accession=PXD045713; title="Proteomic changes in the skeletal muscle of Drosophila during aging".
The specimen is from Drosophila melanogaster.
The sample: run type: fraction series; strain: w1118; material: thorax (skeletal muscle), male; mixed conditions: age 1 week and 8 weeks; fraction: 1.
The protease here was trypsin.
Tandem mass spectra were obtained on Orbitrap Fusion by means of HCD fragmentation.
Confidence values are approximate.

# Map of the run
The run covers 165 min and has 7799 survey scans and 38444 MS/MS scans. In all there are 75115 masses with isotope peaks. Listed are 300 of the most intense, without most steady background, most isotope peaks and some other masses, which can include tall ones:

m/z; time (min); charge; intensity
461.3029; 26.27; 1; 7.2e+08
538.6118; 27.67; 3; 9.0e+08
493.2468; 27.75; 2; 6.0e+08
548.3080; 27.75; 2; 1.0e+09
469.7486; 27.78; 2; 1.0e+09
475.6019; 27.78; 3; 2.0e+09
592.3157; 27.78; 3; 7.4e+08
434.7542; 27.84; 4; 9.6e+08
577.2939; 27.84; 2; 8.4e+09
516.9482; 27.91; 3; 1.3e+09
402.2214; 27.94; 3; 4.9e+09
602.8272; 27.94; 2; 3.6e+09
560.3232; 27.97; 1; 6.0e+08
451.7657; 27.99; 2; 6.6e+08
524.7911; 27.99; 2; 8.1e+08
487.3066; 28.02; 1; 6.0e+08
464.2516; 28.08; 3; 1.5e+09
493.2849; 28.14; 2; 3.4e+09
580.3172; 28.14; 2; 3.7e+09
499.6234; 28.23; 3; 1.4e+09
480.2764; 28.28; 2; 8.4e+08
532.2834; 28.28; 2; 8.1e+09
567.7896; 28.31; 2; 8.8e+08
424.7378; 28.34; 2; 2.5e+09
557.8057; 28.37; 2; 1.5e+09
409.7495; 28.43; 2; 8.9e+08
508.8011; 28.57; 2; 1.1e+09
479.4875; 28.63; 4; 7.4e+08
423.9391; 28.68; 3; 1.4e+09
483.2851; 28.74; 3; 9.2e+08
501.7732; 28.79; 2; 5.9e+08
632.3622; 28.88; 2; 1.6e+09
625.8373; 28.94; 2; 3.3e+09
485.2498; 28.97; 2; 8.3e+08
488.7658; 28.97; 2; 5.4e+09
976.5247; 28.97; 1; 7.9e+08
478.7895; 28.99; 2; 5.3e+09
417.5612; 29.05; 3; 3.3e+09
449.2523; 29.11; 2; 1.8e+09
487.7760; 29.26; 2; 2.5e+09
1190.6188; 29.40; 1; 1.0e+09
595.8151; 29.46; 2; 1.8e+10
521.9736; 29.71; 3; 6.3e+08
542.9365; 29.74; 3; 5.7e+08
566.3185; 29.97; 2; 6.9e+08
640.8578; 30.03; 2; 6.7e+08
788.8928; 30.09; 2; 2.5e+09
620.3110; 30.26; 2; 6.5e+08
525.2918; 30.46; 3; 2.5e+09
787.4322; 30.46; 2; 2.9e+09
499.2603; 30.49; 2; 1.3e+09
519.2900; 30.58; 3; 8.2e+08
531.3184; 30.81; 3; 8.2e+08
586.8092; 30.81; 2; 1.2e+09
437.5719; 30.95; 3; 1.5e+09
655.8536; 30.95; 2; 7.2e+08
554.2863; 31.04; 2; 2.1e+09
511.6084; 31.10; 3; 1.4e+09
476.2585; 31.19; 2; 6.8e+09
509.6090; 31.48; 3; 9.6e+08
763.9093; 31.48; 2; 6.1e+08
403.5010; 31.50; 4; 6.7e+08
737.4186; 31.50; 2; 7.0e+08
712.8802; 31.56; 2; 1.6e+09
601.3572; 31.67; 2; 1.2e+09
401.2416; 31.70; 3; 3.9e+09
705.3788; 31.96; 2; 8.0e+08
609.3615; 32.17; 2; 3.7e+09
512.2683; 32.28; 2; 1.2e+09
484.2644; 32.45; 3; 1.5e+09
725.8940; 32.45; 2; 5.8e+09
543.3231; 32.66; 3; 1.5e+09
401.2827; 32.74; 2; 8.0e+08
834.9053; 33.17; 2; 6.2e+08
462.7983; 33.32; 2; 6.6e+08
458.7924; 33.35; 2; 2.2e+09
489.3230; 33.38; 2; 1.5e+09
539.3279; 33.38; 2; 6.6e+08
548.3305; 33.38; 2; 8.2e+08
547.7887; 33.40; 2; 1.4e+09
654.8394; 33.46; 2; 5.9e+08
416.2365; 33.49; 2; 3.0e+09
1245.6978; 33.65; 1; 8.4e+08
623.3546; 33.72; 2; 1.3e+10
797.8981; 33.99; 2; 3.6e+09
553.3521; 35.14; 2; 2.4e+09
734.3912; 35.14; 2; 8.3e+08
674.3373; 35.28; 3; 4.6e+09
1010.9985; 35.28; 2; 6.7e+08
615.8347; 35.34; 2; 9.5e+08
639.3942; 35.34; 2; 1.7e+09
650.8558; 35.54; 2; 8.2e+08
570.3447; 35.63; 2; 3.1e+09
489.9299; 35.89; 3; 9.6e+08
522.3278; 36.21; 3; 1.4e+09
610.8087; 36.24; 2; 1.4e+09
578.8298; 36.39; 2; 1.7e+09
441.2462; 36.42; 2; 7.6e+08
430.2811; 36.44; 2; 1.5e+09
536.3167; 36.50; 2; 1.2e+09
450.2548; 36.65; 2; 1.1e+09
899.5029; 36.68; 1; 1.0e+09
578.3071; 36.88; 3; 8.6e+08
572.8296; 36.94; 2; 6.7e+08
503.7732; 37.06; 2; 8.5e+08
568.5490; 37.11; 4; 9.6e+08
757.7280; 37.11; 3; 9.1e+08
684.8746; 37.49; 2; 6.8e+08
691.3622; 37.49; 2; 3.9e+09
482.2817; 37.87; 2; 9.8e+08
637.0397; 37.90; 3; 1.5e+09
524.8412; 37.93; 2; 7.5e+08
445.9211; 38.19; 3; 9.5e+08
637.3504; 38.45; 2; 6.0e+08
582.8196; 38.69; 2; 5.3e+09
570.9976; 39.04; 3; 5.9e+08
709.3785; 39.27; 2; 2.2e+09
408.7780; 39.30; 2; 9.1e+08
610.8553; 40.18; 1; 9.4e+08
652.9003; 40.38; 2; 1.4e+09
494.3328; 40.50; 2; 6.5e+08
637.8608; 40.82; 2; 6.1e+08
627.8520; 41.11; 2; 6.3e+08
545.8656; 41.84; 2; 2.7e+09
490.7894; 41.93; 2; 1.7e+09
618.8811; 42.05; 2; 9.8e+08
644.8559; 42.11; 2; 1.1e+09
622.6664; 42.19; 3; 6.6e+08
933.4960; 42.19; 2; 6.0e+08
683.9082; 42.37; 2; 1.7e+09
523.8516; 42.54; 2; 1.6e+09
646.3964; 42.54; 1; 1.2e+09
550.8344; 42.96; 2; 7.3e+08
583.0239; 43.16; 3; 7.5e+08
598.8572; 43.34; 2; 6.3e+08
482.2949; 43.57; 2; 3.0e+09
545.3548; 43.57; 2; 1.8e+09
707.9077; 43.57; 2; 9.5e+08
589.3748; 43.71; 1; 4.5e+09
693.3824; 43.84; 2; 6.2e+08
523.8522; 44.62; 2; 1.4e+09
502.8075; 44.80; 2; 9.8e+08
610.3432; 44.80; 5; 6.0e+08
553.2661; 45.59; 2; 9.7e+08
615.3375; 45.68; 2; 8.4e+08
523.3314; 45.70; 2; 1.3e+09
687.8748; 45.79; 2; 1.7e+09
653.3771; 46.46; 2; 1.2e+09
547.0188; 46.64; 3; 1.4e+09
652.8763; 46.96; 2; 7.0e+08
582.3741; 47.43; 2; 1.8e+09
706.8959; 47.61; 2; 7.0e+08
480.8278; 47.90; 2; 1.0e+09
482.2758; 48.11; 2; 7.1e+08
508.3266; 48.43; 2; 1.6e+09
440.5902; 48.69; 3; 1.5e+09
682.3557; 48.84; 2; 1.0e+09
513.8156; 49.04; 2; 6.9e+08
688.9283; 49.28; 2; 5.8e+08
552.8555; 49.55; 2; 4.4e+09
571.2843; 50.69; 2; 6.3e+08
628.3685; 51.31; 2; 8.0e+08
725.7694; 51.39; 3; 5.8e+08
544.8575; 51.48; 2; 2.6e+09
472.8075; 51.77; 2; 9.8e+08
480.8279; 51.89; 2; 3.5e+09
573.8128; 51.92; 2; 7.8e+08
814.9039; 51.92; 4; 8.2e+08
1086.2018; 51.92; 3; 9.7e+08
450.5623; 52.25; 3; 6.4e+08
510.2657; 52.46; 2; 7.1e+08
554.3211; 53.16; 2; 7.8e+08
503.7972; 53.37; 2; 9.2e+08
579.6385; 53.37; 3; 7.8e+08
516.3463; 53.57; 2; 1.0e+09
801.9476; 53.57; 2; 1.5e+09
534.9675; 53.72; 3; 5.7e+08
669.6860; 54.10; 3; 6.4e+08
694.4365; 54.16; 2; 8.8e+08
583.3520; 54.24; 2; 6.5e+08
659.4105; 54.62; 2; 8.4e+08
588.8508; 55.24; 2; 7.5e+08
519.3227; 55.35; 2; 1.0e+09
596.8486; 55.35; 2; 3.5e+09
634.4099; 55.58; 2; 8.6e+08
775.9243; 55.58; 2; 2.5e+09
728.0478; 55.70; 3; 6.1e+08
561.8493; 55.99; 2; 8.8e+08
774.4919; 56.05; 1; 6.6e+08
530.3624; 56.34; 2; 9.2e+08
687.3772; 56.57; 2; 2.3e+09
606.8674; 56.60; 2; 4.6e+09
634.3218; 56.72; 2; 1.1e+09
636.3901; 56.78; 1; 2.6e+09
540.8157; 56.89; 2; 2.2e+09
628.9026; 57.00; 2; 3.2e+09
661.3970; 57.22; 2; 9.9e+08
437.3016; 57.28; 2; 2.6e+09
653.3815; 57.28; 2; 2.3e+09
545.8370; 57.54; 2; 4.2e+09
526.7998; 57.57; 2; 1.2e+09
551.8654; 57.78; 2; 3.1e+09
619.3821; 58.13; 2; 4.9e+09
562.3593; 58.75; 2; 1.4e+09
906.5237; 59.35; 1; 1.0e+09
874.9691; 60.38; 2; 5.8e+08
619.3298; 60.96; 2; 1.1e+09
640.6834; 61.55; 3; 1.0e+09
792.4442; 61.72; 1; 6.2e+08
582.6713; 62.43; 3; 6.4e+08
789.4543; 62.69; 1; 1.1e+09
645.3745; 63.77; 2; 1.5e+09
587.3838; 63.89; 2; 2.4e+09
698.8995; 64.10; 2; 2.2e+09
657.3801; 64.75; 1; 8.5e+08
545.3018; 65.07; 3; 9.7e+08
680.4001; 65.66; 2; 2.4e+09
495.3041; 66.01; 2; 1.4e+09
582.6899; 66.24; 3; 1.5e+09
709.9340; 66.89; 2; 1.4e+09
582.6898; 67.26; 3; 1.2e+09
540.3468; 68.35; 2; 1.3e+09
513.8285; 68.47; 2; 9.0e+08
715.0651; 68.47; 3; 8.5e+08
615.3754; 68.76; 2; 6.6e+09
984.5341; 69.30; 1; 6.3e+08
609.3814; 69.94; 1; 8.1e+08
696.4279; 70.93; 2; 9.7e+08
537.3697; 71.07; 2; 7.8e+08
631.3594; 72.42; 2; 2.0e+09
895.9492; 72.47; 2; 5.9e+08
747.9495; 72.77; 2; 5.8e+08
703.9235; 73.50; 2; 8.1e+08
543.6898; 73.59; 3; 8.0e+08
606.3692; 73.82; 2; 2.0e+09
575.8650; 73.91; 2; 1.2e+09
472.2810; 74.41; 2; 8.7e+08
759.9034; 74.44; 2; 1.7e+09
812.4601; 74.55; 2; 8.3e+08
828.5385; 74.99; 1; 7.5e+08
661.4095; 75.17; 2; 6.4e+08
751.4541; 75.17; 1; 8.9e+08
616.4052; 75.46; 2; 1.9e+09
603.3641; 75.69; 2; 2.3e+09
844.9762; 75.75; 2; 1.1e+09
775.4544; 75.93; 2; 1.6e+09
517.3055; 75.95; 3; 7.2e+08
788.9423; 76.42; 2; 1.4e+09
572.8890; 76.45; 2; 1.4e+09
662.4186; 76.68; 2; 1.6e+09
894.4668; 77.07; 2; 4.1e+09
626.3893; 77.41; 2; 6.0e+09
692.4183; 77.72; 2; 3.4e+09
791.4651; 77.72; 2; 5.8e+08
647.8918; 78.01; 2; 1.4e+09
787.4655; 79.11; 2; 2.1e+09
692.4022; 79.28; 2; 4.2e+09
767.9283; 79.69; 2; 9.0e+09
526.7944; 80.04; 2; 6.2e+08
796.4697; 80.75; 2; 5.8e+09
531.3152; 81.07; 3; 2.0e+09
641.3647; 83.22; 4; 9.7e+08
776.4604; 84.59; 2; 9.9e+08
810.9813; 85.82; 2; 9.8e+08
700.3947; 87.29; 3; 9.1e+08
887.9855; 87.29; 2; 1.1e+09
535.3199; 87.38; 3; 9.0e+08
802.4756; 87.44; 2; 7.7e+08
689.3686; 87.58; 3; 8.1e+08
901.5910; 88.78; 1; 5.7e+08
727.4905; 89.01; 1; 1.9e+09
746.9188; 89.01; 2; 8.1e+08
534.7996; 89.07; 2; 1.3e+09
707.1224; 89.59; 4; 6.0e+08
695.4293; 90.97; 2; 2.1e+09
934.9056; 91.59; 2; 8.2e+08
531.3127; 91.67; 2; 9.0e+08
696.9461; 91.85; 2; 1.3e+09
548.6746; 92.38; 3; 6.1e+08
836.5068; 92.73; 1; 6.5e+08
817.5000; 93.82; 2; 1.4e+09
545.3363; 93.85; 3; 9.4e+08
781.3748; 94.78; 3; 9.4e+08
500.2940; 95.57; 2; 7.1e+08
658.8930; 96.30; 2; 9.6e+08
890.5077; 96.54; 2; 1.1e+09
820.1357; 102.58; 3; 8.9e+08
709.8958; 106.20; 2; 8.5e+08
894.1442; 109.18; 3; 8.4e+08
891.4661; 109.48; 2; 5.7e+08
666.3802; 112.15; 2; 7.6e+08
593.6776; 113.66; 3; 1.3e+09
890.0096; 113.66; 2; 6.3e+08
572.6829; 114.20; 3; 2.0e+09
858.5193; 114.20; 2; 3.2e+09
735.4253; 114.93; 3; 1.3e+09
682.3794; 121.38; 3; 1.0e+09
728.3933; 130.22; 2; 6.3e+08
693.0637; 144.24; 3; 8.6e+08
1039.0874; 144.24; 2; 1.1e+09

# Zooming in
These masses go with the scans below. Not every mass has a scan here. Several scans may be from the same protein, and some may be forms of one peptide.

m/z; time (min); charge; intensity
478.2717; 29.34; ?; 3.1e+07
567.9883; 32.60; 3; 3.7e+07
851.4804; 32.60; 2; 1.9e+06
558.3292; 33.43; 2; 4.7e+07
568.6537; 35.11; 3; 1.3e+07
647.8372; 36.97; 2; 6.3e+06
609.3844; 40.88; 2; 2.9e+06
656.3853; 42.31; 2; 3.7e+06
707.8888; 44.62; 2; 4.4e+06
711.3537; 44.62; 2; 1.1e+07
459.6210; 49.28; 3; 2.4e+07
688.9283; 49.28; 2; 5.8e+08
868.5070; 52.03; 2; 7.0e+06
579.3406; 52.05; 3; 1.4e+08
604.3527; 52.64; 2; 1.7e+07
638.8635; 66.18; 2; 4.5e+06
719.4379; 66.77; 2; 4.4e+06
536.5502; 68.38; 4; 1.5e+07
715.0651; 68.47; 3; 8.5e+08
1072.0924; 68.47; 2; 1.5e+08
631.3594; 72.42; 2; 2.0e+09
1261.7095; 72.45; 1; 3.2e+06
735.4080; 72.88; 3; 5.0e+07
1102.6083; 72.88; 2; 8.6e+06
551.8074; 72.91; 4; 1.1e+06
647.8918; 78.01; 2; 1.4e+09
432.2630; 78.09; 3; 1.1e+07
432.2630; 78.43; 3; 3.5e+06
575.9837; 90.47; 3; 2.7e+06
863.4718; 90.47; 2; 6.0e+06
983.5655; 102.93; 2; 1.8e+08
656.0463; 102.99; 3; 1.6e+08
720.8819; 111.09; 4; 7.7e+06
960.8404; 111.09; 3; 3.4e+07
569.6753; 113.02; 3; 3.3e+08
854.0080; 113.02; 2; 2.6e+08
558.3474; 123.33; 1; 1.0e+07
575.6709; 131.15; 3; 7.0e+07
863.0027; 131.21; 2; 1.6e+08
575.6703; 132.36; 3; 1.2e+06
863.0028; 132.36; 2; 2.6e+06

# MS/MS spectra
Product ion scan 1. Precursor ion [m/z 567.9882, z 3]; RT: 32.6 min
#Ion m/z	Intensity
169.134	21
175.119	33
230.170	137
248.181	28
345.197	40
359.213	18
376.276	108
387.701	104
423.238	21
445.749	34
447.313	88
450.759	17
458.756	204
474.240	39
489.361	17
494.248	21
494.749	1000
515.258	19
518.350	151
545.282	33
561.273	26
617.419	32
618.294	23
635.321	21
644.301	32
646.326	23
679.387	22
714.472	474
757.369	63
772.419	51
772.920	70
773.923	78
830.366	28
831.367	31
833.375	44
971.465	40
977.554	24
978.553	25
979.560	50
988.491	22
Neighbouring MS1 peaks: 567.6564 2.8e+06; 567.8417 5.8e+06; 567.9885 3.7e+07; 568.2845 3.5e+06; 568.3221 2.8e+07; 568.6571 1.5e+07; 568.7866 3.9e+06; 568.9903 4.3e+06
Identified fragments:
376.28  y1
447.31  y2
518.35  y3
617.42  y4
714.47  y5
679.39  y11(2+)
345.20  b1
474.24  b2
561.27  b3
618.29  b4
387.70  b5(2+)
988.49  b7
494.75  b7(2+)
757.37  b5-NH3
971.47  b7-NH3
230.17  tag ion
Sequence: (tmt)-DESGRVDPVAAK(tmt)
Assignment confidence: confident

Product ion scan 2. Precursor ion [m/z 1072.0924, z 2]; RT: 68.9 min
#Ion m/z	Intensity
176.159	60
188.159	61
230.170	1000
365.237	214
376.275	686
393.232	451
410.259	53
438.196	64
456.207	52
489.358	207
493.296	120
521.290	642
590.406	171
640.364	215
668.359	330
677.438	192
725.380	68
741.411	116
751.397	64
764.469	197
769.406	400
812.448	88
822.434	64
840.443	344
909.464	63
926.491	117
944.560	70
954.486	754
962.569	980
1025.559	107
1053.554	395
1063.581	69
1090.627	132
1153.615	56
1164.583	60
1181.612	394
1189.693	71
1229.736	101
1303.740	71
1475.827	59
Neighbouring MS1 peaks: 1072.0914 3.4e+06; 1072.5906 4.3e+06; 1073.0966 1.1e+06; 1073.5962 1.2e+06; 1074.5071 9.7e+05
Identified fragments:
376.28  y1
489.36  y2
590.41  y3
677.44  y4
764.47  y5
962.57  y7
1090.63  y8
1189.69  y9
1303.74  y10
1475.83  y12
393.23  b1
521.29  b2
668.36  b3
769.41  b4
840.44  b5
954.49  b6
1053.55  b7
1181.61  b8
944.56  y7-H2O
751.40  b4-H2O
822.43  b5-H2O
1164.58  b8-NH3
365.24  a1
493.30  a2
640.36  a3
741.41  a4
812.45  a5
926.49  a6
1025.56  a7
1153.62  a8
1063.58  precursor-NH3(2+)
230.17  tag ion
Sequence: (tmt)-YQFTANVQPTSSTIK(tmt)
Assignment confidence: confident

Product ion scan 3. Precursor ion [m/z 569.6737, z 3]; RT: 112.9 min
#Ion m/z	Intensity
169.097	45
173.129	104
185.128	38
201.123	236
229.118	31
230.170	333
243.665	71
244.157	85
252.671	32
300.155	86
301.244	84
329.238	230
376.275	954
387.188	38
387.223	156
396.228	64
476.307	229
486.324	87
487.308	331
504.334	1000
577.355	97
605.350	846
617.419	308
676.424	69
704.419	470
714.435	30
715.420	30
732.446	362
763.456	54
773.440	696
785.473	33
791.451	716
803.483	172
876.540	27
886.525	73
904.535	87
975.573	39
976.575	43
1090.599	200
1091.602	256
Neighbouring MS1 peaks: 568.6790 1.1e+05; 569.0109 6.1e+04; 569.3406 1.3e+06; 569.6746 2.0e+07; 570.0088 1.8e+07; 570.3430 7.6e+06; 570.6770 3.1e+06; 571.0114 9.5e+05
Identified fragments:
376.28  y1
504.33  y2
252.67  y2(2+)
617.42  y3
732.45  y4
803.48  y5
329.24  b1
476.31  b2
605.35  b3
704.42  b4
791.45  b5
904.54  b6
975.57  b7
1090.60  b8
486.32  y2-H2O
487.31  y2-NH3
244.16  y2-NH3(2+)
714.44  y4-H2O
715.42  y4-NH3
785.47  y5-H2O
773.44  b5-H2O
886.53  b6-H2O
301.24  a1
577.36  a3
676.42  a4
763.46  a5
876.54  a6
173.13  int. SL-CO
185.13  int. LA
201.12  int. SL
229.12  int. EV
300.16  int. LAD
387.19  int. SLAD
230.17  tag ion
976.58  b7+i
1091.60  b8+i
Sequence: (tmt)-VFEVSLADLQK(tmt)
Assignment confidence: confident

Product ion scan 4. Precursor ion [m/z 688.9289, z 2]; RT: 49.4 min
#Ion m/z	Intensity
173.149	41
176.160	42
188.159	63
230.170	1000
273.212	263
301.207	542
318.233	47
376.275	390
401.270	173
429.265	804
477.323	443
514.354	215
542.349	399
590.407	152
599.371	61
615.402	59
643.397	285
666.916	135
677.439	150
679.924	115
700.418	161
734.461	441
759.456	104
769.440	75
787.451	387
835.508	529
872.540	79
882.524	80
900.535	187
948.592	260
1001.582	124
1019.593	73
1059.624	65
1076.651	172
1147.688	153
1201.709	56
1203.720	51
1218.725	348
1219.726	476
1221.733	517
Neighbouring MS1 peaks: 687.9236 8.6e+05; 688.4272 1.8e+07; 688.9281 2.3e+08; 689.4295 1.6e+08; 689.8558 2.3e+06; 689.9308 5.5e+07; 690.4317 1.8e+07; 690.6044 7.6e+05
Identified fragments:
376.28  y1
477.32  y2
590.41  y3
677.44  y4
734.46  y5
835.51  y6
948.59  y7
1076.65  y8
301.21  b1
429.27  b2
542.35  b3
643.40  b4
700.42  b5
787.45  b6
900.54  b7
1001.58  b8
1059.62  y8-NH3
769.44  b6-H2O
882.52  b7-H2O
273.21  a1
401.27  a2
514.35  a3
615.40  a4
759.46  a6
872.54  a7
679.92  precursor-H2O(2+)
230.17  tag ion
Sequence: (tmt)-AQLTGSITK(tmt)
Assignment confidence: confident

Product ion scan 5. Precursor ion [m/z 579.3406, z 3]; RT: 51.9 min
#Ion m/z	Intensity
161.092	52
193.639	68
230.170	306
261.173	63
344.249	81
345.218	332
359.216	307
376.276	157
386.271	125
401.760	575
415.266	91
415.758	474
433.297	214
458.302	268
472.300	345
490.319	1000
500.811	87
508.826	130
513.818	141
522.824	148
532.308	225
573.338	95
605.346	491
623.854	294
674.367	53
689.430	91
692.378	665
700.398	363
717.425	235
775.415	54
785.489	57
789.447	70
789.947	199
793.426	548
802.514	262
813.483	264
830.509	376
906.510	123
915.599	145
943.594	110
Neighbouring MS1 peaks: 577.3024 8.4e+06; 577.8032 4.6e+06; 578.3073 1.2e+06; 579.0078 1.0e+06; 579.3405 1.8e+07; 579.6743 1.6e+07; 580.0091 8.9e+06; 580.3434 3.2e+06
Identified fragments:
376.28  y1
433.30  y2
490.32  y3
605.35  y4
692.38  y5
793.43  y6
906.51  y7
386.27  b1
193.64  b1(2+)
717.43  b4
359.22  b4(2+)
830.51  b5
415.76  b5(2+)
943.59  b6
472.30  b6(2+)
522.82  b7(2+)
623.85  b9(2+)
674.37  y5-H2O
775.42  y6-H2O
532.31  b2-NH3
700.40  b4-NH3
813.48  b5-NH3
513.82  b7-H2O(2+)
689.43  a4
802.51  a5
915.60  a6
573.34  precursor-H2O(3+)
230.17  tag ion
Sequence: (tmt)-RYPALLTSDGGK(tmt)
Assignment confidence: confident

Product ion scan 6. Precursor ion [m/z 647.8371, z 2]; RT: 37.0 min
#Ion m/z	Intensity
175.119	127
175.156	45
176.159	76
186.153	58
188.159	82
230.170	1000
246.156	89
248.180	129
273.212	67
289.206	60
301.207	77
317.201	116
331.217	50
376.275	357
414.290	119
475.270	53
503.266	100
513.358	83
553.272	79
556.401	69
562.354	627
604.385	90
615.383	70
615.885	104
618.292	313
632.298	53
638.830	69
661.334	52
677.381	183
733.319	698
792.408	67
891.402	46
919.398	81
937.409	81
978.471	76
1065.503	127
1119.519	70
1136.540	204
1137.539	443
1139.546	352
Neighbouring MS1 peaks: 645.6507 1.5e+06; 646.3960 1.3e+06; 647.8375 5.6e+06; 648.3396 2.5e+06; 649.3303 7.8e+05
Identified fragments:
376.28  y1
562.35  y2
677.38  y3
792.41  y4
978.47  y6
317.20  b1
503.27  b3
618.29  b4
733.32  b5
919.40  b6
289.21  a1
475.27  a3
891.40  a6
638.83  precursor-H2O(2+)
230.17  tag ion
Sequence: (tmt)-SGEDDWK(tmt)
Assignment confidence: confident

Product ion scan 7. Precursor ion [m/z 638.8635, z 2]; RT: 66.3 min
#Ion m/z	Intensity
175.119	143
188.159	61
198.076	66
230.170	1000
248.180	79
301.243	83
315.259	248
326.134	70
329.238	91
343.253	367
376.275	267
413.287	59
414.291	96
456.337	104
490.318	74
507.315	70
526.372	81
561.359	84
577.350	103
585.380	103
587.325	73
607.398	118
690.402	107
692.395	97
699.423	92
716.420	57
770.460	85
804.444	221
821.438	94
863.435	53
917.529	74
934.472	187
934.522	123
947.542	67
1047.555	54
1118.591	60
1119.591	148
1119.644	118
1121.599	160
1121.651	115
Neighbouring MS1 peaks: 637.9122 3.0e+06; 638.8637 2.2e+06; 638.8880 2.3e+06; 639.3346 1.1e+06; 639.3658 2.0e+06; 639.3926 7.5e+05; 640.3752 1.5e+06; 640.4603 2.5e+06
Identified fragments:
175.12  y1
587.33  y5
863.44  y7
934.47  y8
343.25  b1
414.29  b2
561.36  b3
690.40  b4
804.44  b5
917.53  b6
315.26  a1
230.17  tag ion
Sequence: (tmt)-IAFENLANR
Assignment confidence: confident

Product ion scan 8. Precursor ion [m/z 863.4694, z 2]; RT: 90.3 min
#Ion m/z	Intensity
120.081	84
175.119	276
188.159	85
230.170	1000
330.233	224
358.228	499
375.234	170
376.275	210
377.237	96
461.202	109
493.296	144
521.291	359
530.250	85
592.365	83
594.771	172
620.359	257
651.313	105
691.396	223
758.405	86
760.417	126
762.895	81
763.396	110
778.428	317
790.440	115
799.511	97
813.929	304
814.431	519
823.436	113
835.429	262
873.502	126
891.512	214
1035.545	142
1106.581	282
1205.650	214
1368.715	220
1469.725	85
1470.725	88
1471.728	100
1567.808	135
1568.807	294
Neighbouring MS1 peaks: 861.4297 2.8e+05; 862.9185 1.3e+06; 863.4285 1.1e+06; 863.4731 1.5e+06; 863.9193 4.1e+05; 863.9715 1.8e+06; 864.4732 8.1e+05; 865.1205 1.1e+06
Identified fragments:
175.12  y1
375.23  y3
835.43  y7
1035.55  y9
1106.58  y10
1205.65  y11
1368.72  y12
358.23  b1
521.29  b2
620.36  b3
691.40  b4
778.43  b5
891.51  b6
760.42  b5-H2O
873.50  b6-H2O
330.23  a1
493.30  a2
592.37  a3
461.20  int. PSFE
120.08  imm(F)
230.17  tag ion
Sequence: (tmt)-QYVASLPSFESIR
Assignment confidence: confident

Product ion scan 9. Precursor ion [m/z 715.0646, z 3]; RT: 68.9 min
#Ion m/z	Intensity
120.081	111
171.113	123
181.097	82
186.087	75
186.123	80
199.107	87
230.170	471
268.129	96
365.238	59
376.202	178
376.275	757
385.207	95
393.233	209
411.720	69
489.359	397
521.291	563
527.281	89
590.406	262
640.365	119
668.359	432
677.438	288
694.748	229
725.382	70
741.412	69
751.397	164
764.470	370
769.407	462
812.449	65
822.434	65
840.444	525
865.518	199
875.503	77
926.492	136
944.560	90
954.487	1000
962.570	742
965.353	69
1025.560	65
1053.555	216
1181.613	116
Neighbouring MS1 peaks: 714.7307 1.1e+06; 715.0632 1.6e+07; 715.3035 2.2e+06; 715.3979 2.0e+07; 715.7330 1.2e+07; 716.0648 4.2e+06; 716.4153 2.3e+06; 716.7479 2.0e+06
The same neutral mass as scan 2, at another charge and at about the same time. Recurring here: that scan's b7, b8, y1, y2, y3, y4, y5 and y7.
Identified fragments:
376.28  y1
489.36  y2
590.41  y3
677.44  y4
764.47  y5
865.52  y6
962.57  y7
393.23  b1
521.29  b2
668.36  b3
769.41  b4
840.44  b5
954.49  b6
1053.56  b7
1181.61  b8
944.56  y7-H2O
751.40  b4-H2O
822.43  b5-H2O
365.24  a1
640.37  a3
741.41  a4
812.45  a5
926.49  a6
1025.56  a7
171.11  int. PT-CO
181.10  int. PT-H2O
186.09  int. AN
199.11  int. PT
120.08  imm(F)
230.17  tag ion
Sequence: (tmt)-YQFTANVQPTSSTIK(tmt)
Assignment confidence: confident

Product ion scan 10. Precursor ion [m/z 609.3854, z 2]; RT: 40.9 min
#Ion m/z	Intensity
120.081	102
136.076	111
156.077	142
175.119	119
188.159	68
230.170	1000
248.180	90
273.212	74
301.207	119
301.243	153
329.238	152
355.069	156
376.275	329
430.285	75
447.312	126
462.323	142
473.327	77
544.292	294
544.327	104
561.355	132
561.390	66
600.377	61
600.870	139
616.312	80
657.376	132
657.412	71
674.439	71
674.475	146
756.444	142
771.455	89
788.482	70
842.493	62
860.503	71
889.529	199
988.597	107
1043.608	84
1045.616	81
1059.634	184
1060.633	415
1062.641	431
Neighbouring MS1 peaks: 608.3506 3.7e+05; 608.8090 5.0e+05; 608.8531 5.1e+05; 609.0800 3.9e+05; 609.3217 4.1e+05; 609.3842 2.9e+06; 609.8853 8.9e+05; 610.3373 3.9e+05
Identified fragments:
376.28  y1
447.31  y2
561.36  y3
674.44  y4
788.48  y5
889.53  y6
329.24  b1
430.29  b2
544.33  b3
657.41  b4
771.46  b5
842.49  b6
301.24  a1
600.38  precursor-H2O(2+)
600.87  precursor-NH3(2+)
230.17  tag ion
Sequence: (tmt)-VTNLNAK(tmt)
Assignment confidence: confident

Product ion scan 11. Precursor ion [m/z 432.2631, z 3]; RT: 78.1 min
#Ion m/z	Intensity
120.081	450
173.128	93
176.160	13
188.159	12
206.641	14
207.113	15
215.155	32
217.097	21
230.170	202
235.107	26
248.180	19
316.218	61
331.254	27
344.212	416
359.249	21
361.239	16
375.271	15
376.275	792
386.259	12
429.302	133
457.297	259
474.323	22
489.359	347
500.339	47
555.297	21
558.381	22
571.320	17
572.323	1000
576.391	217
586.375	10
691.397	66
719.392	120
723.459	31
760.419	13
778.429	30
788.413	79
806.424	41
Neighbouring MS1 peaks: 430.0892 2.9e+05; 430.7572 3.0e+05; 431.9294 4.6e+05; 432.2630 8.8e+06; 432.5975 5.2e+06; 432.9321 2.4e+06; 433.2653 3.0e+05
Identified fragments:
376.28  y1
489.36  y2
576.39  y3
723.46  y4
344.21  b1
457.30  b2
572.32  b3
719.39  b4
806.42  b5
359.25  y1-NH3
558.38  y3-H2O
555.30  b3-NH3
788.41  b5-H2O
316.22  a1
429.30  a2
691.40  a4
778.43  a5
207.11  int. FS-CO
217.10  int. FS-H2O
235.11  int. FS
120.08  imm(F)
230.17  tag ion
Sequence: (tmt)-NIDFSLK(tmt)
Assignment confidence: confident

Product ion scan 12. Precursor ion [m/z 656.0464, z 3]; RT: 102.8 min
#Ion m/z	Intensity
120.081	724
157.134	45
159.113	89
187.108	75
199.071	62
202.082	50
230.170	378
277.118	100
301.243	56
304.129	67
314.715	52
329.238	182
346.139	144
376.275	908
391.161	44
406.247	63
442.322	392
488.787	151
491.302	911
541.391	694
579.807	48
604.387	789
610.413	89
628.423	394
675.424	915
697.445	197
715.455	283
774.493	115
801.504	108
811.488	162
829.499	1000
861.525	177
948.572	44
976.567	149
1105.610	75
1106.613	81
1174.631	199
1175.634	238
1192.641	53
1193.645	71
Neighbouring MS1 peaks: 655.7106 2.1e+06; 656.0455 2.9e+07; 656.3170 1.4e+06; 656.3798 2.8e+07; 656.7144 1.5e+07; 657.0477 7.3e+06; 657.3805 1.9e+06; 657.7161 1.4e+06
Identified fragments:
376.28  y1
491.30  y2
604.39  y3
675.42  y4
774.49  y5
861.53  y6
329.24  b1
442.32  b2
541.39  b3
628.42  b4
715.46  b5
829.50  b6
976.57  b7
1105.61  b8
1192.64  b9
610.41  b4-H2O
697.45  b5-H2O
811.49  b6-H2O
1174.63  b9-H2O
301.24  a1
801.50  a6
948.57  a7
159.11  int. VS-CO
187.11  int. VS
202.08  int. SN
277.12  int. FE
391.16  int. NFE
120.08  imm(F)
230.17  tag ion
1106.61  b8+i
1175.63  b9-H2O+i
1193.65  b9+i
Sequence: (tmt)-VLVSSNFESVALDK(tmt)
Assignment confidence: confident

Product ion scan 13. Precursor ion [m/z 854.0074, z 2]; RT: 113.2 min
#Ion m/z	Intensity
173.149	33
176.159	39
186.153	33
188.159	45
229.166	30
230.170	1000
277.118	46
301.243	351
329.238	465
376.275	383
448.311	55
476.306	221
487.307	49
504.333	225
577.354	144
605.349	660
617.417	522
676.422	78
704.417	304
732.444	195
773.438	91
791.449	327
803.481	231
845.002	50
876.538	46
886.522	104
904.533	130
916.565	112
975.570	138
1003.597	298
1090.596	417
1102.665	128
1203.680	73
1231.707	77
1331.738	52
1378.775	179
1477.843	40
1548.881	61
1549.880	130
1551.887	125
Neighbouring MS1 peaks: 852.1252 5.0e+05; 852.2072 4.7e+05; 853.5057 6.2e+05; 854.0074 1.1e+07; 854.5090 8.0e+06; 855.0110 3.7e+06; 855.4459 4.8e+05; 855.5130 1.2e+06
Same neutral mass as scan 3, in a different charge state and at about the same time. Shared peaks include that scan's b6, b7, b8, y1, y2, y3, y4 and y5.
Identified fragments:
376.28  y1
504.33  y2
617.42  y3
732.44  y4
803.48  y5
916.57  y6
1003.60  y7
1102.67  y8
1231.71  y9
1378.78  y10
329.24  b1
476.31  b2
605.35  b3
704.42  b4
791.45  b5
904.53  b6
975.57  b7
1090.60  b8
1203.68  b9
1331.74  b10
487.31  y2-NH3
773.44  b5-H2O
886.52  b6-H2O
301.24  a1
448.31  a2
577.35  a3
676.42  a4
876.54  a6
845.00  precursor-H2O(2+)
277.12  int. FE
230.17  tag ion
Sequence: (tmt)-VFEVSLADLQK(tmt)
Assignment confidence: confident

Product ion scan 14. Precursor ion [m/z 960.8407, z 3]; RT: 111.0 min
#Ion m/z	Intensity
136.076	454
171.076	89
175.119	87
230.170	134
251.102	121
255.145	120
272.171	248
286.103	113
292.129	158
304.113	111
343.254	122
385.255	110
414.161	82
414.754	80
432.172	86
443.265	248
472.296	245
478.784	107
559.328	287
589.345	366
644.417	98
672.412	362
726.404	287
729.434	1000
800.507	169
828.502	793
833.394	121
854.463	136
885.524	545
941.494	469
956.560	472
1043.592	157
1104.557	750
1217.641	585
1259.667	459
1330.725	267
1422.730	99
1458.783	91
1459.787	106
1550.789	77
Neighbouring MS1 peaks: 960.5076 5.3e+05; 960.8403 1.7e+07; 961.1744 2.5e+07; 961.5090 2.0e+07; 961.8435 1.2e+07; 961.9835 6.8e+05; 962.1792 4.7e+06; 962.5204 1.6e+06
Identified fragments:
175.12  y1
272.17  y2
385.26  y3
589.35  y5
726.40  y6
854.46  y7
941.49  y8
1104.56  y9
1217.64  y10
1330.73  y11
1458.78  y12
343.25  b1
472.30  b2
559.33  b3
672.41  b4
729.43  b5
828.50  b6
885.52  b7
956.56  b8
1043.59  b9
1259.67  b11
1422.73  b12
1550.79  b13
255.15  y2-NH3
644.42  a4
800.51  a6
251.10  int. YS
286.10  int. STD-H2O
292.13  int. YQ
304.11  int. STD
136.08  imm(Y)
230.17  tag ion
1459.79  y12+i
Sequence: (tmt)-LESLGVGASTDYQIIYSQHGFLPR
Assignment confidence: confident

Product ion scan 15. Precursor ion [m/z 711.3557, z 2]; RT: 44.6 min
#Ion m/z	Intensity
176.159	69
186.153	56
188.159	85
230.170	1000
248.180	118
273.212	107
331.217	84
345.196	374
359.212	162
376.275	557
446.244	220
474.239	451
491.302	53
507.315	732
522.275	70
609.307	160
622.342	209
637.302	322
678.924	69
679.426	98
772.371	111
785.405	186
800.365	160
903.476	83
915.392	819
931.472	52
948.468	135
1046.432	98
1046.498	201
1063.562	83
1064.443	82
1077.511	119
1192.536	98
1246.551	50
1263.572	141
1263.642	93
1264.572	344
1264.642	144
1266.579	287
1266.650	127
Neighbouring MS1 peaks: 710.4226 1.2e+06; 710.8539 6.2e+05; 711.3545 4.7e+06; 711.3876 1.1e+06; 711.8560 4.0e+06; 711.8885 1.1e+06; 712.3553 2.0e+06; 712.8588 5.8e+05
Identified fragments:
376.28  y1
507.32  y2
622.34  y3
785.41  y4
948.47  y5
1077.51  y6
345.20  b1
474.24  b2
637.30  b3
800.37  b4
915.39  b5
1046.43  b6
446.24  a2
609.31  a3
772.37  a4
230.17  tag ion
Sequence: (tmt)-DEYYDMK(tmt)
Assignment confidence: confident

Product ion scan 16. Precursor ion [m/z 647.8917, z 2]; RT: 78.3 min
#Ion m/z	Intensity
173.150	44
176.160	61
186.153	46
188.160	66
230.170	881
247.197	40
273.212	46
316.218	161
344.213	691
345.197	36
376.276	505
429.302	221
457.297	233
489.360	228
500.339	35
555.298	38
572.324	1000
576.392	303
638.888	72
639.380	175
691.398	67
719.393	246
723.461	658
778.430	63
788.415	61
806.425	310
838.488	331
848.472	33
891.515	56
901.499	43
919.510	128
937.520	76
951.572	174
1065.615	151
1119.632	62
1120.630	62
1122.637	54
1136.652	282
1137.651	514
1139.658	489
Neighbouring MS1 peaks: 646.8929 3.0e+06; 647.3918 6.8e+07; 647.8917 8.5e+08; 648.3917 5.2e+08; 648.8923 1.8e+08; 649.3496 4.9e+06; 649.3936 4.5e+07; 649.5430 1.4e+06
The same neutral mass as scan 11, in a different charge state and at about the same time. Shared peaks include scan 11's b2, b3, b4, b5, y1, y2, y3 and y4.
Identified fragments:
376.28  y1
489.36  y2
576.39  y3
723.46  y4
838.49  y5
951.57  y6
344.21  b1
457.30  b2
572.32  b3
719.39  b4
806.43  b5
919.51  b6
555.30  b3-NH3
788.42  b5-H2O
901.50  b6-H2O
316.22  a1
429.30  a2
691.40  a4
778.43  a5
891.52  a6
638.89  precursor-H2O(2+)
639.38  precursor-NH3(2+)
230.17  tag ion
Sequence: (tmt)-NIDFSLK(tmt)
Assignment confidence: confident

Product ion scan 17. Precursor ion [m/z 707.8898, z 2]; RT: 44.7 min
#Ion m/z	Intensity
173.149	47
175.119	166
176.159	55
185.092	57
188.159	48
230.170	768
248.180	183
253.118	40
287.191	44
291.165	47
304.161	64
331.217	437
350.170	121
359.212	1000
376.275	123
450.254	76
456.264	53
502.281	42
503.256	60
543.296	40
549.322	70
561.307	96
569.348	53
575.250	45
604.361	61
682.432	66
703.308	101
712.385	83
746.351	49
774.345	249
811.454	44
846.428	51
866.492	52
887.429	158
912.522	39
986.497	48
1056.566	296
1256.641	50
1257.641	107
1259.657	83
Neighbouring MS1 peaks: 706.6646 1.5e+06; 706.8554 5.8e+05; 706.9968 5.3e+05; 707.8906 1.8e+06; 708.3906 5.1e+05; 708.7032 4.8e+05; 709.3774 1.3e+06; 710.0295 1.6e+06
Identified fragments:
175.12  y1
304.16  y2
503.26  y4
846.43  y7
1056.57  y9
359.21  b1
456.26  b2
569.35  b3
682.43  b4
912.52  b6
331.22  a1
230.17  tag ion
Sequence: (tmt)-EPLLTEQAER
Assignment confidence: confident
Likely also present: (tmt)-GYVYVNNK(tmt), charge 2, m/z 707.91; its peaks: y1 376.28, b2 450.25, b3 549.32, y3 604.36, b4 712.39, b5 811.45, y5 866.49

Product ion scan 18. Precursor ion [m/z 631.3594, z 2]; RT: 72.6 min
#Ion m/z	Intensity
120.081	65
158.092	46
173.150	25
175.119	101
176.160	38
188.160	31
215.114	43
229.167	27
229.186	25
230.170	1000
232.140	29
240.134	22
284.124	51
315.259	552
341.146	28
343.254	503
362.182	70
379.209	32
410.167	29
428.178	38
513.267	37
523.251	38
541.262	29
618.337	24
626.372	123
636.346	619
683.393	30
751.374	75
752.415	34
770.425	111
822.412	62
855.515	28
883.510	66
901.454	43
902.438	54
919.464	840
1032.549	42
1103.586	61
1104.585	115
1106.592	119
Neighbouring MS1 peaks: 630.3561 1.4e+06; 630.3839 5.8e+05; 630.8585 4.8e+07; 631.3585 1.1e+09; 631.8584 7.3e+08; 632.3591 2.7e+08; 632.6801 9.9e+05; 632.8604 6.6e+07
Identified fragments:
175.12  y1
232.14  y2
379.21  y3
636.35  y6
751.37  y7
822.41  y8
919.46  y9
343.25  b1
626.37  b4
683.39  b5
770.43  b6
883.51  b7
158.09  y1-NH3
215.11  y2-NH3
362.18  y3-NH3
618.34  y6-H2O
901.45  y9-H2O
902.44  y9-NH3
752.42  b6-H2O
315.26  a1
855.52  a7
284.12  int. PAD
341.15  int. PADG
428.18  int. PADGS
541.26  int. PADGSL
120.08  imm(F)
230.17  tag ion
Sequence: (tmt)-IPADGSLFGR
Assignment confidence: confident

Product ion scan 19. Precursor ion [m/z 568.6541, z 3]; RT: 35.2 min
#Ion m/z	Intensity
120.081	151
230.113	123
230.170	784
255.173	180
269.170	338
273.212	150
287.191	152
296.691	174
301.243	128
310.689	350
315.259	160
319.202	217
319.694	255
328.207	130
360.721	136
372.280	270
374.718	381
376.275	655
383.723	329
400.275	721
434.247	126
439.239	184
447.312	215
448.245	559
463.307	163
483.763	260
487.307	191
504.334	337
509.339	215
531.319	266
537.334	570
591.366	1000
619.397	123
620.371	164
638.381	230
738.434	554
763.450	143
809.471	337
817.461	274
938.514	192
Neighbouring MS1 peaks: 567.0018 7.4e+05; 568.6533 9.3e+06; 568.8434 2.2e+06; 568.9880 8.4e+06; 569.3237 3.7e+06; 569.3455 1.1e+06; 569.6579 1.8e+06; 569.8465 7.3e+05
Identified fragments:
376.28  y1
504.33  y2
591.37  y3
738.43  y4
809.47  y5
938.51  y6
287.19  b1
400.28  b2
537.33  b3
269.17  b3(2+)
638.38  b4
319.69  b4(2+)
383.72  b5(2+)
448.25  b6(2+)
483.76  b7(2+)
487.31  y2-NH3
620.37  b4-H2O
310.69  b4-H2O(2+)
374.72  b5-H2O(2+)
439.24  b6-H2O(2+)
372.28  a2
509.34  a3
230.11  int. TQ
120.08  imm(F)
230.17  tag ion
Sequence: (tmt)-GIHTQEAFSQK(tmt)
Assignment confidence: confident

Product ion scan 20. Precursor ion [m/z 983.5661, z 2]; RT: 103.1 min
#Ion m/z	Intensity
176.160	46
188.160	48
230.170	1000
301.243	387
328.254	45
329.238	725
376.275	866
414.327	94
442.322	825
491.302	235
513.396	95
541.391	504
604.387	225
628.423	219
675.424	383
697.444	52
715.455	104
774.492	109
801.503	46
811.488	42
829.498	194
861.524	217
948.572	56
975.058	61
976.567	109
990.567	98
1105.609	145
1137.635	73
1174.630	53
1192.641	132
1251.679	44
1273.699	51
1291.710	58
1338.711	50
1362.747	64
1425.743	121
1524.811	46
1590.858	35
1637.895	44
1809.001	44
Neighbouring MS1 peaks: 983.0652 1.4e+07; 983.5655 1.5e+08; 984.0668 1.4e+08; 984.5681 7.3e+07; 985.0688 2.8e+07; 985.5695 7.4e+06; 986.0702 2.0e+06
The same neutral mass as scan 12, at another charge and at about the same time. The peaks in common include scan 12's b8, b9, y1, y2, y3, y4, y5 and y6.
Identified fragments:
376.28  y1
491.30  y2
604.39  y3
675.42  y4
774.49  y5
861.52  y6
990.57  y7
1137.64  y8
1251.68  y9
1338.71  y10
1425.74  y11
1524.81  y12
1637.90  y13
329.24  b1
442.32  b2
541.39  b3
628.42  b4
715.46  b5
829.50  b6
976.57  b7
1105.61  b8
1192.64  b9
1291.71  b10
1362.75  b11
1590.86  b13
697.44  b5-H2O
811.49  b6-H2O
1174.63  b9-H2O
1273.70  b10-H2O
301.24  a1
414.33  a2
513.40  a3
801.50  a6
948.57  a7
975.06  precursor-NH3(2+)
230.17  tag ion
Sequence: (tmt)-VLVSSNFESVALDK(tmt)
Assignment confidence: confident

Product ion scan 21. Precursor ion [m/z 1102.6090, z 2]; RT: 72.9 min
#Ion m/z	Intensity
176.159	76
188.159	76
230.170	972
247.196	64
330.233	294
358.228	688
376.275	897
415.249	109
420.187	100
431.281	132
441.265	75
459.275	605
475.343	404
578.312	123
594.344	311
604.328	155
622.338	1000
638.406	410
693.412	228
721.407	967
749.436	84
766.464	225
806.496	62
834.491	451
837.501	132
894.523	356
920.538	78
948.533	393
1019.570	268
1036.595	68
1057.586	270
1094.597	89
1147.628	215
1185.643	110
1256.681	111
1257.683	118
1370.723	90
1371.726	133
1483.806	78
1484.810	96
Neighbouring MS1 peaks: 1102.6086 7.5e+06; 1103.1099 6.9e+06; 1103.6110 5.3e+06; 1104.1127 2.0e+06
Identified fragments:
376.28  y1
475.34  y2
638.41  y3
766.46  y4
837.50  y5
894.52  y6
1057.59  y7
1185.64  y8
1256.68  y9
1370.72  y10
1483.81  y11
358.23  b1
459.28  b2
622.34  b3
721.41  b4
834.49  b5
948.53  b6
1019.57  b7
1147.63  b8
749.44  y4-NH3
441.27  b2-H2O
604.33  b3-H2O
330.23  a1
431.28  a2
594.34  a3
693.41  a4
806.50  a5
920.54  a6
420.19  int. AQYG
230.17  tag ion
1257.68  y9+i
1371.73  y10+i
1484.81  y11+i
Sequence: (tmt)-QTYVLNAQYGAQYVK(tmt)
Assignment confidence: confident

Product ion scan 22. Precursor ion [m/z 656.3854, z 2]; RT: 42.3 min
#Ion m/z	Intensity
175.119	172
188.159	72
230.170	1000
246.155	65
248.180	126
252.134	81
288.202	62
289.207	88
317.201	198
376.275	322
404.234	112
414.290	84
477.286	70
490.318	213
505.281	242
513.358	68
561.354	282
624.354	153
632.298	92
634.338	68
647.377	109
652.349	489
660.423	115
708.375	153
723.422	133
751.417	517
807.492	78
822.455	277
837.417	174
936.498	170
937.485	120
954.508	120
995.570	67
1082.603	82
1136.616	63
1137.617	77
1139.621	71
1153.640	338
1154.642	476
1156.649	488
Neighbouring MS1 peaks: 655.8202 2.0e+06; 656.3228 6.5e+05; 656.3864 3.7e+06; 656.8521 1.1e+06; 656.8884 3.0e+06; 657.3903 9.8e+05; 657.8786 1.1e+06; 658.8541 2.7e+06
Identified fragments:
376.28  y1
490.32  y2
561.35  y3
660.42  y4
807.49  y5
995.57  y7
317.20  b1
404.23  b2
505.28  b3
652.35  b4
751.42  b5
822.46  b6
936.50  b7
634.34  b4-H2O
289.21  a1
477.29  a3
624.35  a4
723.42  a5
647.38  precursor-H2O(2+)
230.17  tag ion
Sequence: (tmt)-SSTFVANK(tmt)
Assignment confidence: confident

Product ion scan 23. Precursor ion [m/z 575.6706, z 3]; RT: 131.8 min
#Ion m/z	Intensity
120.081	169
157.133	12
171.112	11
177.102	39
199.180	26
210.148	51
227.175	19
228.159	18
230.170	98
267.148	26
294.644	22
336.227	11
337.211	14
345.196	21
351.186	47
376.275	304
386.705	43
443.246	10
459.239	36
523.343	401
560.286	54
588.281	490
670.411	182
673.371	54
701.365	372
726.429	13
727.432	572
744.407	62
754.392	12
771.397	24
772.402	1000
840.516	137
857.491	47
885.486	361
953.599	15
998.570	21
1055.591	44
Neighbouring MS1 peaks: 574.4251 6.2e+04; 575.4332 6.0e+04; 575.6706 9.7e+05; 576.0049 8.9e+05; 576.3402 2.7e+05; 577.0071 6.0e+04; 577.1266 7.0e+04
Identified fragments:
376.28  y1
523.34  y2
670.41  y3
727.43  y4
840.52  y5
953.60  y6
345.20  b1
459.24  b2
588.28  b3
701.37  b4
772.40  b5
885.49  b6
998.57  b7
1055.59  b8
754.39  b5-H2O
560.29  a3
673.37  a4
744.41  a5
857.49  a6
171.11  int. IG
199.18  int. II-CO
227.18  int. II
120.08  imm(F)
230.17  tag ion
Sequence: (tmt)-DNEIAIIGFFK(tmt)
Assignment confidence: confident

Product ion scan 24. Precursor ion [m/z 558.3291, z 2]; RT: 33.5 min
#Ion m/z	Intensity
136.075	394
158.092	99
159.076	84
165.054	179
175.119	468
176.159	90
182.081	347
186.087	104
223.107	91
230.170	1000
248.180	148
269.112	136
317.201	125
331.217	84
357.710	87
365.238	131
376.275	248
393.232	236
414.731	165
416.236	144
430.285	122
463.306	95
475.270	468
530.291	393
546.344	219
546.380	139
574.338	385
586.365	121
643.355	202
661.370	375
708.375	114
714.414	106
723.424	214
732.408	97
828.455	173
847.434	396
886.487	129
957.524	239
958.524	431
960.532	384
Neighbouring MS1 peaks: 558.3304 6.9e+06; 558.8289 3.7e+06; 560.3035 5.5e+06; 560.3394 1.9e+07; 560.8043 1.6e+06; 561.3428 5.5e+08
Identified fragments:
175.12  y1
586.37  y5
723.42  y6
393.23  b1
530.29  b2
714.41  b4
357.71  b4(2+)
828.46  b5
414.73  b5(2+)
158.09  y1-NH3
365.24  a1
136.08  imm(Y)
230.17  tag ion
Sequence: (tmt)-YHLANIR
Assignment confidence: fairly confident

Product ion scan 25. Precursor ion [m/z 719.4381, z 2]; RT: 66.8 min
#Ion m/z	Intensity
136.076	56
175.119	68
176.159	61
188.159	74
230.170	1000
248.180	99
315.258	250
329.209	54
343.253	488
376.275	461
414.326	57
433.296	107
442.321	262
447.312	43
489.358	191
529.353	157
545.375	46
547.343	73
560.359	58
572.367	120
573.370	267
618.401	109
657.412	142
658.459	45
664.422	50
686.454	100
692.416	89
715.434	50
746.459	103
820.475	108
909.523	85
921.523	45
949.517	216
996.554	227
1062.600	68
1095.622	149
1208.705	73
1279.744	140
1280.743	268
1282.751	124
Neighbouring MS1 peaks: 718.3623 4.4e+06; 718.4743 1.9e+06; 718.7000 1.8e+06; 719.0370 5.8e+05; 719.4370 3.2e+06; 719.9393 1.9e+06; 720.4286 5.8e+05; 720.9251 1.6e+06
Identified fragments:
376.28  y1
489.36  y2
618.40  y3
746.46  y4
909.52  y5
996.55  y6
1095.62  y7
343.25  b1
442.32  b2
529.35  b3
692.42  b4
820.48  b5
949.52  b6
1062.60  b7
315.26  a1
414.33  a2
664.42  a4
921.52  a6
136.08  imm(Y)
230.17  tag ion
Sequence: (tmt)-LVSYQEIK(tmt)
Assignment confidence: confident

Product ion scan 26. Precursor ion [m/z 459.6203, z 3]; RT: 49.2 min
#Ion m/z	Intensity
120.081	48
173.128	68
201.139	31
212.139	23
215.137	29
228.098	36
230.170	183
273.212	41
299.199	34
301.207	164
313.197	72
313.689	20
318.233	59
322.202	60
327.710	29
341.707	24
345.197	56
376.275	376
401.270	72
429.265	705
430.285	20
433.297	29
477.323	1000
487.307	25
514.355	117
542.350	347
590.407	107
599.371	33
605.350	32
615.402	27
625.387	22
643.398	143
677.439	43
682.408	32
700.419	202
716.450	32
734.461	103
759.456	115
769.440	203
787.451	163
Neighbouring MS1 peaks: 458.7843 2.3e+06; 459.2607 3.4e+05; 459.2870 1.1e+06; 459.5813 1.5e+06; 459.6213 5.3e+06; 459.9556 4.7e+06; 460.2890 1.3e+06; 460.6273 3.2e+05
Same neutral mass as scan 4, in a different charge state and at about the same time. The peaks in common include scan 4's b4, b5, b6, y1, y2, y3, y4 and y5.
Identified fragments:
376.28  y1
477.32  y2
590.41  y3
677.44  y4
734.46  y5
301.21  b1
429.27  b2
542.35  b3
643.40  b4
700.42  b5
787.45  b6
716.45  y5-H2O
625.39  b4-H2O
682.41  b5-H2O
769.44  b6-H2O
273.21  a1
401.27  a2
514.36  a3
615.40  a4
759.46  a6
215.14  int. LT
230.17  tag ion
Sequence: (tmt)-AQLTGSITK(tmt)
Assignment confidence: confident

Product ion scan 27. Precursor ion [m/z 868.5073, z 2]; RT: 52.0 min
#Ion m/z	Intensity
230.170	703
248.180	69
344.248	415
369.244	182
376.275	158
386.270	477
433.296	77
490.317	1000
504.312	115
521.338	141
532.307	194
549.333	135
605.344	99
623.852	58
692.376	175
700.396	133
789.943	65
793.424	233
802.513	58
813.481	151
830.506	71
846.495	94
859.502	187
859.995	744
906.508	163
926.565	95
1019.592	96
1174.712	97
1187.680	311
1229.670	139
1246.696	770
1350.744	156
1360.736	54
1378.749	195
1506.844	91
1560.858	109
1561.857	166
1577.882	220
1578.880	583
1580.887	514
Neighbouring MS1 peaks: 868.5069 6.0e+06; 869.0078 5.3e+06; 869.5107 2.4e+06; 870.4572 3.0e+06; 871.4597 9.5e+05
Same neutral mass as scan 5, at another charge and at about the same time. Shared peaks include scan 5's b9(2+), y1, y2, y3, y4, y5, y6 and y7.
Identified fragments:
376.28  y1
433.30  y2
490.32  y3
605.34  y4
692.38  y5
793.42  y6
906.51  y7
1019.59  y8
1187.68  y10
1350.74  y11
386.27  b1
549.33  b2
830.51  b5
1246.70  b9
623.85  b9(2+)
1360.74  b11
532.31  b2-NH3
700.40  b4-NH3
813.48  b5-NH3
926.57  b6-NH3
1229.67  b9-NH3
521.34  a2
802.51  a5
859.50  precursor-H2O(2+)
860.00  precursor-NH3(2+)
230.17  tag ion
Sequence: (tmt)-RYPALLTSDGGK(tmt)
Assignment confidence: confident

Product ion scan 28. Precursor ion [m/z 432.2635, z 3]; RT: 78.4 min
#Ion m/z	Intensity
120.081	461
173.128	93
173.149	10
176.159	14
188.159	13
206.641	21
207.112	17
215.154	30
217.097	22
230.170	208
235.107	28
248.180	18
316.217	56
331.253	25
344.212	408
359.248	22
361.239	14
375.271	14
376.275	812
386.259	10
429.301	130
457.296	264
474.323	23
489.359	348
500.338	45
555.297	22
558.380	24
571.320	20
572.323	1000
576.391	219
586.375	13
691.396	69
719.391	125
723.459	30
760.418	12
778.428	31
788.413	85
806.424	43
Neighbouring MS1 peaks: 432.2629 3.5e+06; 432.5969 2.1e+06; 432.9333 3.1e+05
The same neutral mass as scan 16, in a different charge state and at about the same time. Shared peaks include that scan's b2, b3, b4, b5, y1, y2, y3 and y4.
Identified fragments:
376.28  y1
489.36  y2
576.39  y3
723.46  y4
344.21  b1
457.30  b2
572.32  b3
719.39  b4
806.42  b5
359.25  y1-NH3
558.38  y3-H2O
555.30  b3-NH3
788.41  b5-H2O
316.22  a1
429.30  a2
691.40  a4
778.43  a5
207.11  int. FS-CO
217.10  int. FS-H2O
235.11  int. FS
120.08  imm(F)
230.17  tag ion
Sequence: (tmt)-NIDFSLK(tmt)
Assignment confidence: confident

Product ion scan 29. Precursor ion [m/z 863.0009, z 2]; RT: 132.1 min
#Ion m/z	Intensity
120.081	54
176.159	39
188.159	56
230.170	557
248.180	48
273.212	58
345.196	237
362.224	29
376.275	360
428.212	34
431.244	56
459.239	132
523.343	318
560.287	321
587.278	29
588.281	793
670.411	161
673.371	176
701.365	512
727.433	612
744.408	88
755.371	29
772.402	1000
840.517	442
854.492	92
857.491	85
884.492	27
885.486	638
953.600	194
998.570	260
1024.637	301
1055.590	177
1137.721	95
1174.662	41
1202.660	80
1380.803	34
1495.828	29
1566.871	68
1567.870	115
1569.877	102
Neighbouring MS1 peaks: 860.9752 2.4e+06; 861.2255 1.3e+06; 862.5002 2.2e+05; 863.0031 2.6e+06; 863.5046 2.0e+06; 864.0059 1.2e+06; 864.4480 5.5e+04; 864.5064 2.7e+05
The same neutral mass as scan 23, at another charge and at about the same time. Shared peaks include that scan's b7, b8, y1, y2, y3, y4, y5 and y6.
Identified fragments:
376.28  y1
523.34  y2
670.41  y3
727.43  y4
840.52  y5
953.60  y6
1024.64  y7
1137.72  y8
1380.80  y10
345.20  b1
459.24  b2
588.28  b3
701.37  b4
772.40  b5
885.49  b6
998.57  b7
1055.59  b8
1202.66  b9
755.37  b5-NH3
431.24  a2
560.29  a3
673.37  a4
744.41  a5
857.49  a6
1174.66  a9
854.49  precursor-NH3(2+)
428.21  int. NEIA
120.08  imm(F)
230.17  tag ion
Sequence: (tmt)-DNEIAIIGFFK(tmt)
Assignment confidence: confident

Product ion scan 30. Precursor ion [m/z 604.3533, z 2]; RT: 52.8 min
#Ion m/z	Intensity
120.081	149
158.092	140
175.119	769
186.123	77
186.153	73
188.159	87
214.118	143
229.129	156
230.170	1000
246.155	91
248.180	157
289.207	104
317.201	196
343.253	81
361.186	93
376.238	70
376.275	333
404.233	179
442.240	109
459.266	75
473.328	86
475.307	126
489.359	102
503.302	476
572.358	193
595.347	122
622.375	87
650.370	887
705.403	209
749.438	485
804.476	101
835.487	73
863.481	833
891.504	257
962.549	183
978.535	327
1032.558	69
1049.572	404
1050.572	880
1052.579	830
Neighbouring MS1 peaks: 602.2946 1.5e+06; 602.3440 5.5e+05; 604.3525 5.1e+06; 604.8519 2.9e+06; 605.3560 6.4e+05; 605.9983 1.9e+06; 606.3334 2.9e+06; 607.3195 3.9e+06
Identified fragments:
175.12  y1
246.16  y2
459.27  y4
705.40  y6
804.48  y7
891.50  y8
317.20  b1
404.23  b2
503.30  b3
650.37  b4
749.44  b5
863.48  b6
962.55  b7
158.09  y1-NH3
229.13  y2-NH3
442.24  y4-NH3
289.21  a1
376.24  a2
475.31  a3
622.38  a4
835.49  a6
595.35  precursor-H2O(2+)
186.12  int. VN-CO
214.12  int. VN
361.19  int. FVN
120.08  imm(F)
230.17  tag ion
Sequence: (tmt)-SSVFVNVAR
Assignment confidence: confident

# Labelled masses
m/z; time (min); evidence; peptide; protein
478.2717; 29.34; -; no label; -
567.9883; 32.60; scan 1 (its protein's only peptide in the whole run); (tmt)-DESGRVDPVAAK(tmt); AnxB11 (or a close relative) (rests on one peptide)
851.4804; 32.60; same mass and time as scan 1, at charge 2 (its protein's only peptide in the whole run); (tmt)-DESGRVDPVAAK(tmt); AnxB11 (or a close relative) (rests on one peptide)
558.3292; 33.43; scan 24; (tmt)-YHLANIR; apolpp
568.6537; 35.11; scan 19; (tmt)-GIHTQEAFSQK(tmt); apolpp
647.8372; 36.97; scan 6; (tmt)-SGEDDWK(tmt); Svil
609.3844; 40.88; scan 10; (tmt)-VTNLNAK(tmt); Svil
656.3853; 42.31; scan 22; (tmt)-SSTFVANK(tmt); apolpp
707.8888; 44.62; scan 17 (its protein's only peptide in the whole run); (tmt)-EPLLTEQAER; RH18867p (Q8IGH5) (rests on one peptide)
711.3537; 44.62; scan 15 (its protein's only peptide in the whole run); (tmt)-DEYYDMK(tmt); opm (rests on one peptide)
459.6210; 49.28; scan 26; (tmt)-AQLTGSITK(tmt); apolpp
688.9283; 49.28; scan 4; (tmt)-AQLTGSITK(tmt); apolpp
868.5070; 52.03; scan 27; (tmt)-RYPALLTSDGGK(tmt); apolpp
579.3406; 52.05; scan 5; (tmt)-RYPALLTSDGGK(tmt); apolpp
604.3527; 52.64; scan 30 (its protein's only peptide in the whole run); (tmt)-SSVFVNVAR; Glyoxylate reductase/hydroxypyruvate reductase (Q9VII9) (rests on one peptide)
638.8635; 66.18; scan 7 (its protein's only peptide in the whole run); (tmt)-IAFENLANR; Acox57D-d (rests on one peptide)
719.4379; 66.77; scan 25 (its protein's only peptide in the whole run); (tmt)-LVSYQEIK(tmt); Cals (rests on one peptide)
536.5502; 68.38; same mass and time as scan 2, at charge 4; (tmt)-YQFTANVQPTSSTIK(tmt); apolpp
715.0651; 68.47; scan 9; (tmt)-YQFTANVQPTSSTIK(tmt); apolpp
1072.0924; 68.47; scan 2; (tmt)-YQFTANVQPTSSTIK(tmt); apolpp
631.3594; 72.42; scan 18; (tmt)-IPADGSLFGR; apolpp
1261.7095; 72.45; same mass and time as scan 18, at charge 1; (tmt)-IPADGSLFGR; apolpp
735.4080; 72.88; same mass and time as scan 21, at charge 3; (tmt)-QTYVLNAQYGAQYVK(tmt); apolpp
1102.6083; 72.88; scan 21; (tmt)-QTYVLNAQYGAQYVK(tmt); apolpp
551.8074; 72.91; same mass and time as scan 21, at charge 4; (tmt)-QTYVLNAQYGAQYVK(tmt); apolpp
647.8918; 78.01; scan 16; (tmt)-NIDFSLK(tmt); apolpp
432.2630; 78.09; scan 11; (tmt)-NIDFSLK(tmt); apolpp
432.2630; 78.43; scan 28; (tmt)-NIDFSLK(tmt); apolpp
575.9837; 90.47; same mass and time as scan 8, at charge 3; (tmt)-QYVASLPSFESIR; apolpp
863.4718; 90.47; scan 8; (tmt)-QYVASLPSFESIR; apolpp
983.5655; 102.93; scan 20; (tmt)-VLVSSNFESVALDK(tmt); Pdi
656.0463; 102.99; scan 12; (tmt)-VLVSSNFESVALDK(tmt); Pdi
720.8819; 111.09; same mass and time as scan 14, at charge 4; (tmt)-LESLGVGASTDYQIIYSQHGFLPR; apolpp
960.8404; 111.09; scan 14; (tmt)-LESLGVGASTDYQIIYSQHGFLPR; apolpp
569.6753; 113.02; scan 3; (tmt)-VFEVSLADLQK(tmt); RpS3A
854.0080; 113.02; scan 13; (tmt)-VFEVSLADLQK(tmt); RpS3A
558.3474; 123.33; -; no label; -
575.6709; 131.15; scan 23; (tmt)-DNEIAIIGFFK(tmt); Pdi
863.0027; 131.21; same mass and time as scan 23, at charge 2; (tmt)-DNEIAIIGFFK(tmt); Pdi
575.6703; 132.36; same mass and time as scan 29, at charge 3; (tmt)-DNEIAIIGFFK(tmt); Pdi
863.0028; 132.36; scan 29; (tmt)-DNEIAIIGFFK(tmt); Pdi

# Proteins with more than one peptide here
- Scans 2, 4, 5, 8, 9, 11, 14, 16, 18, 19, 21, 22, 24, 26, 27 and 28: 11 peptides of Apolipophorins (apolpp, Q9V496). These scans cover residues 588-594, 616-639, 999-1009, 1627-1633, 1788-1802, 2121-2135, 2151-2160, 2624-2636, 3109-3120, 3210-3218 and 3339-3346 of its 3351 residues.
- Scans 6 and 10: 2 peptides of Supervillin, isoform AE (Svil, X2JAM4). These scans cover residues 1721-1727 and 3396-3402 of its 4526 residues.
- Scans 12, 20, 23 and 29: 2 peptides of Protein disulfide-isomerase (Pdi, P54399). These scans cover residues 152-162 and 371-384 of its 496 residues.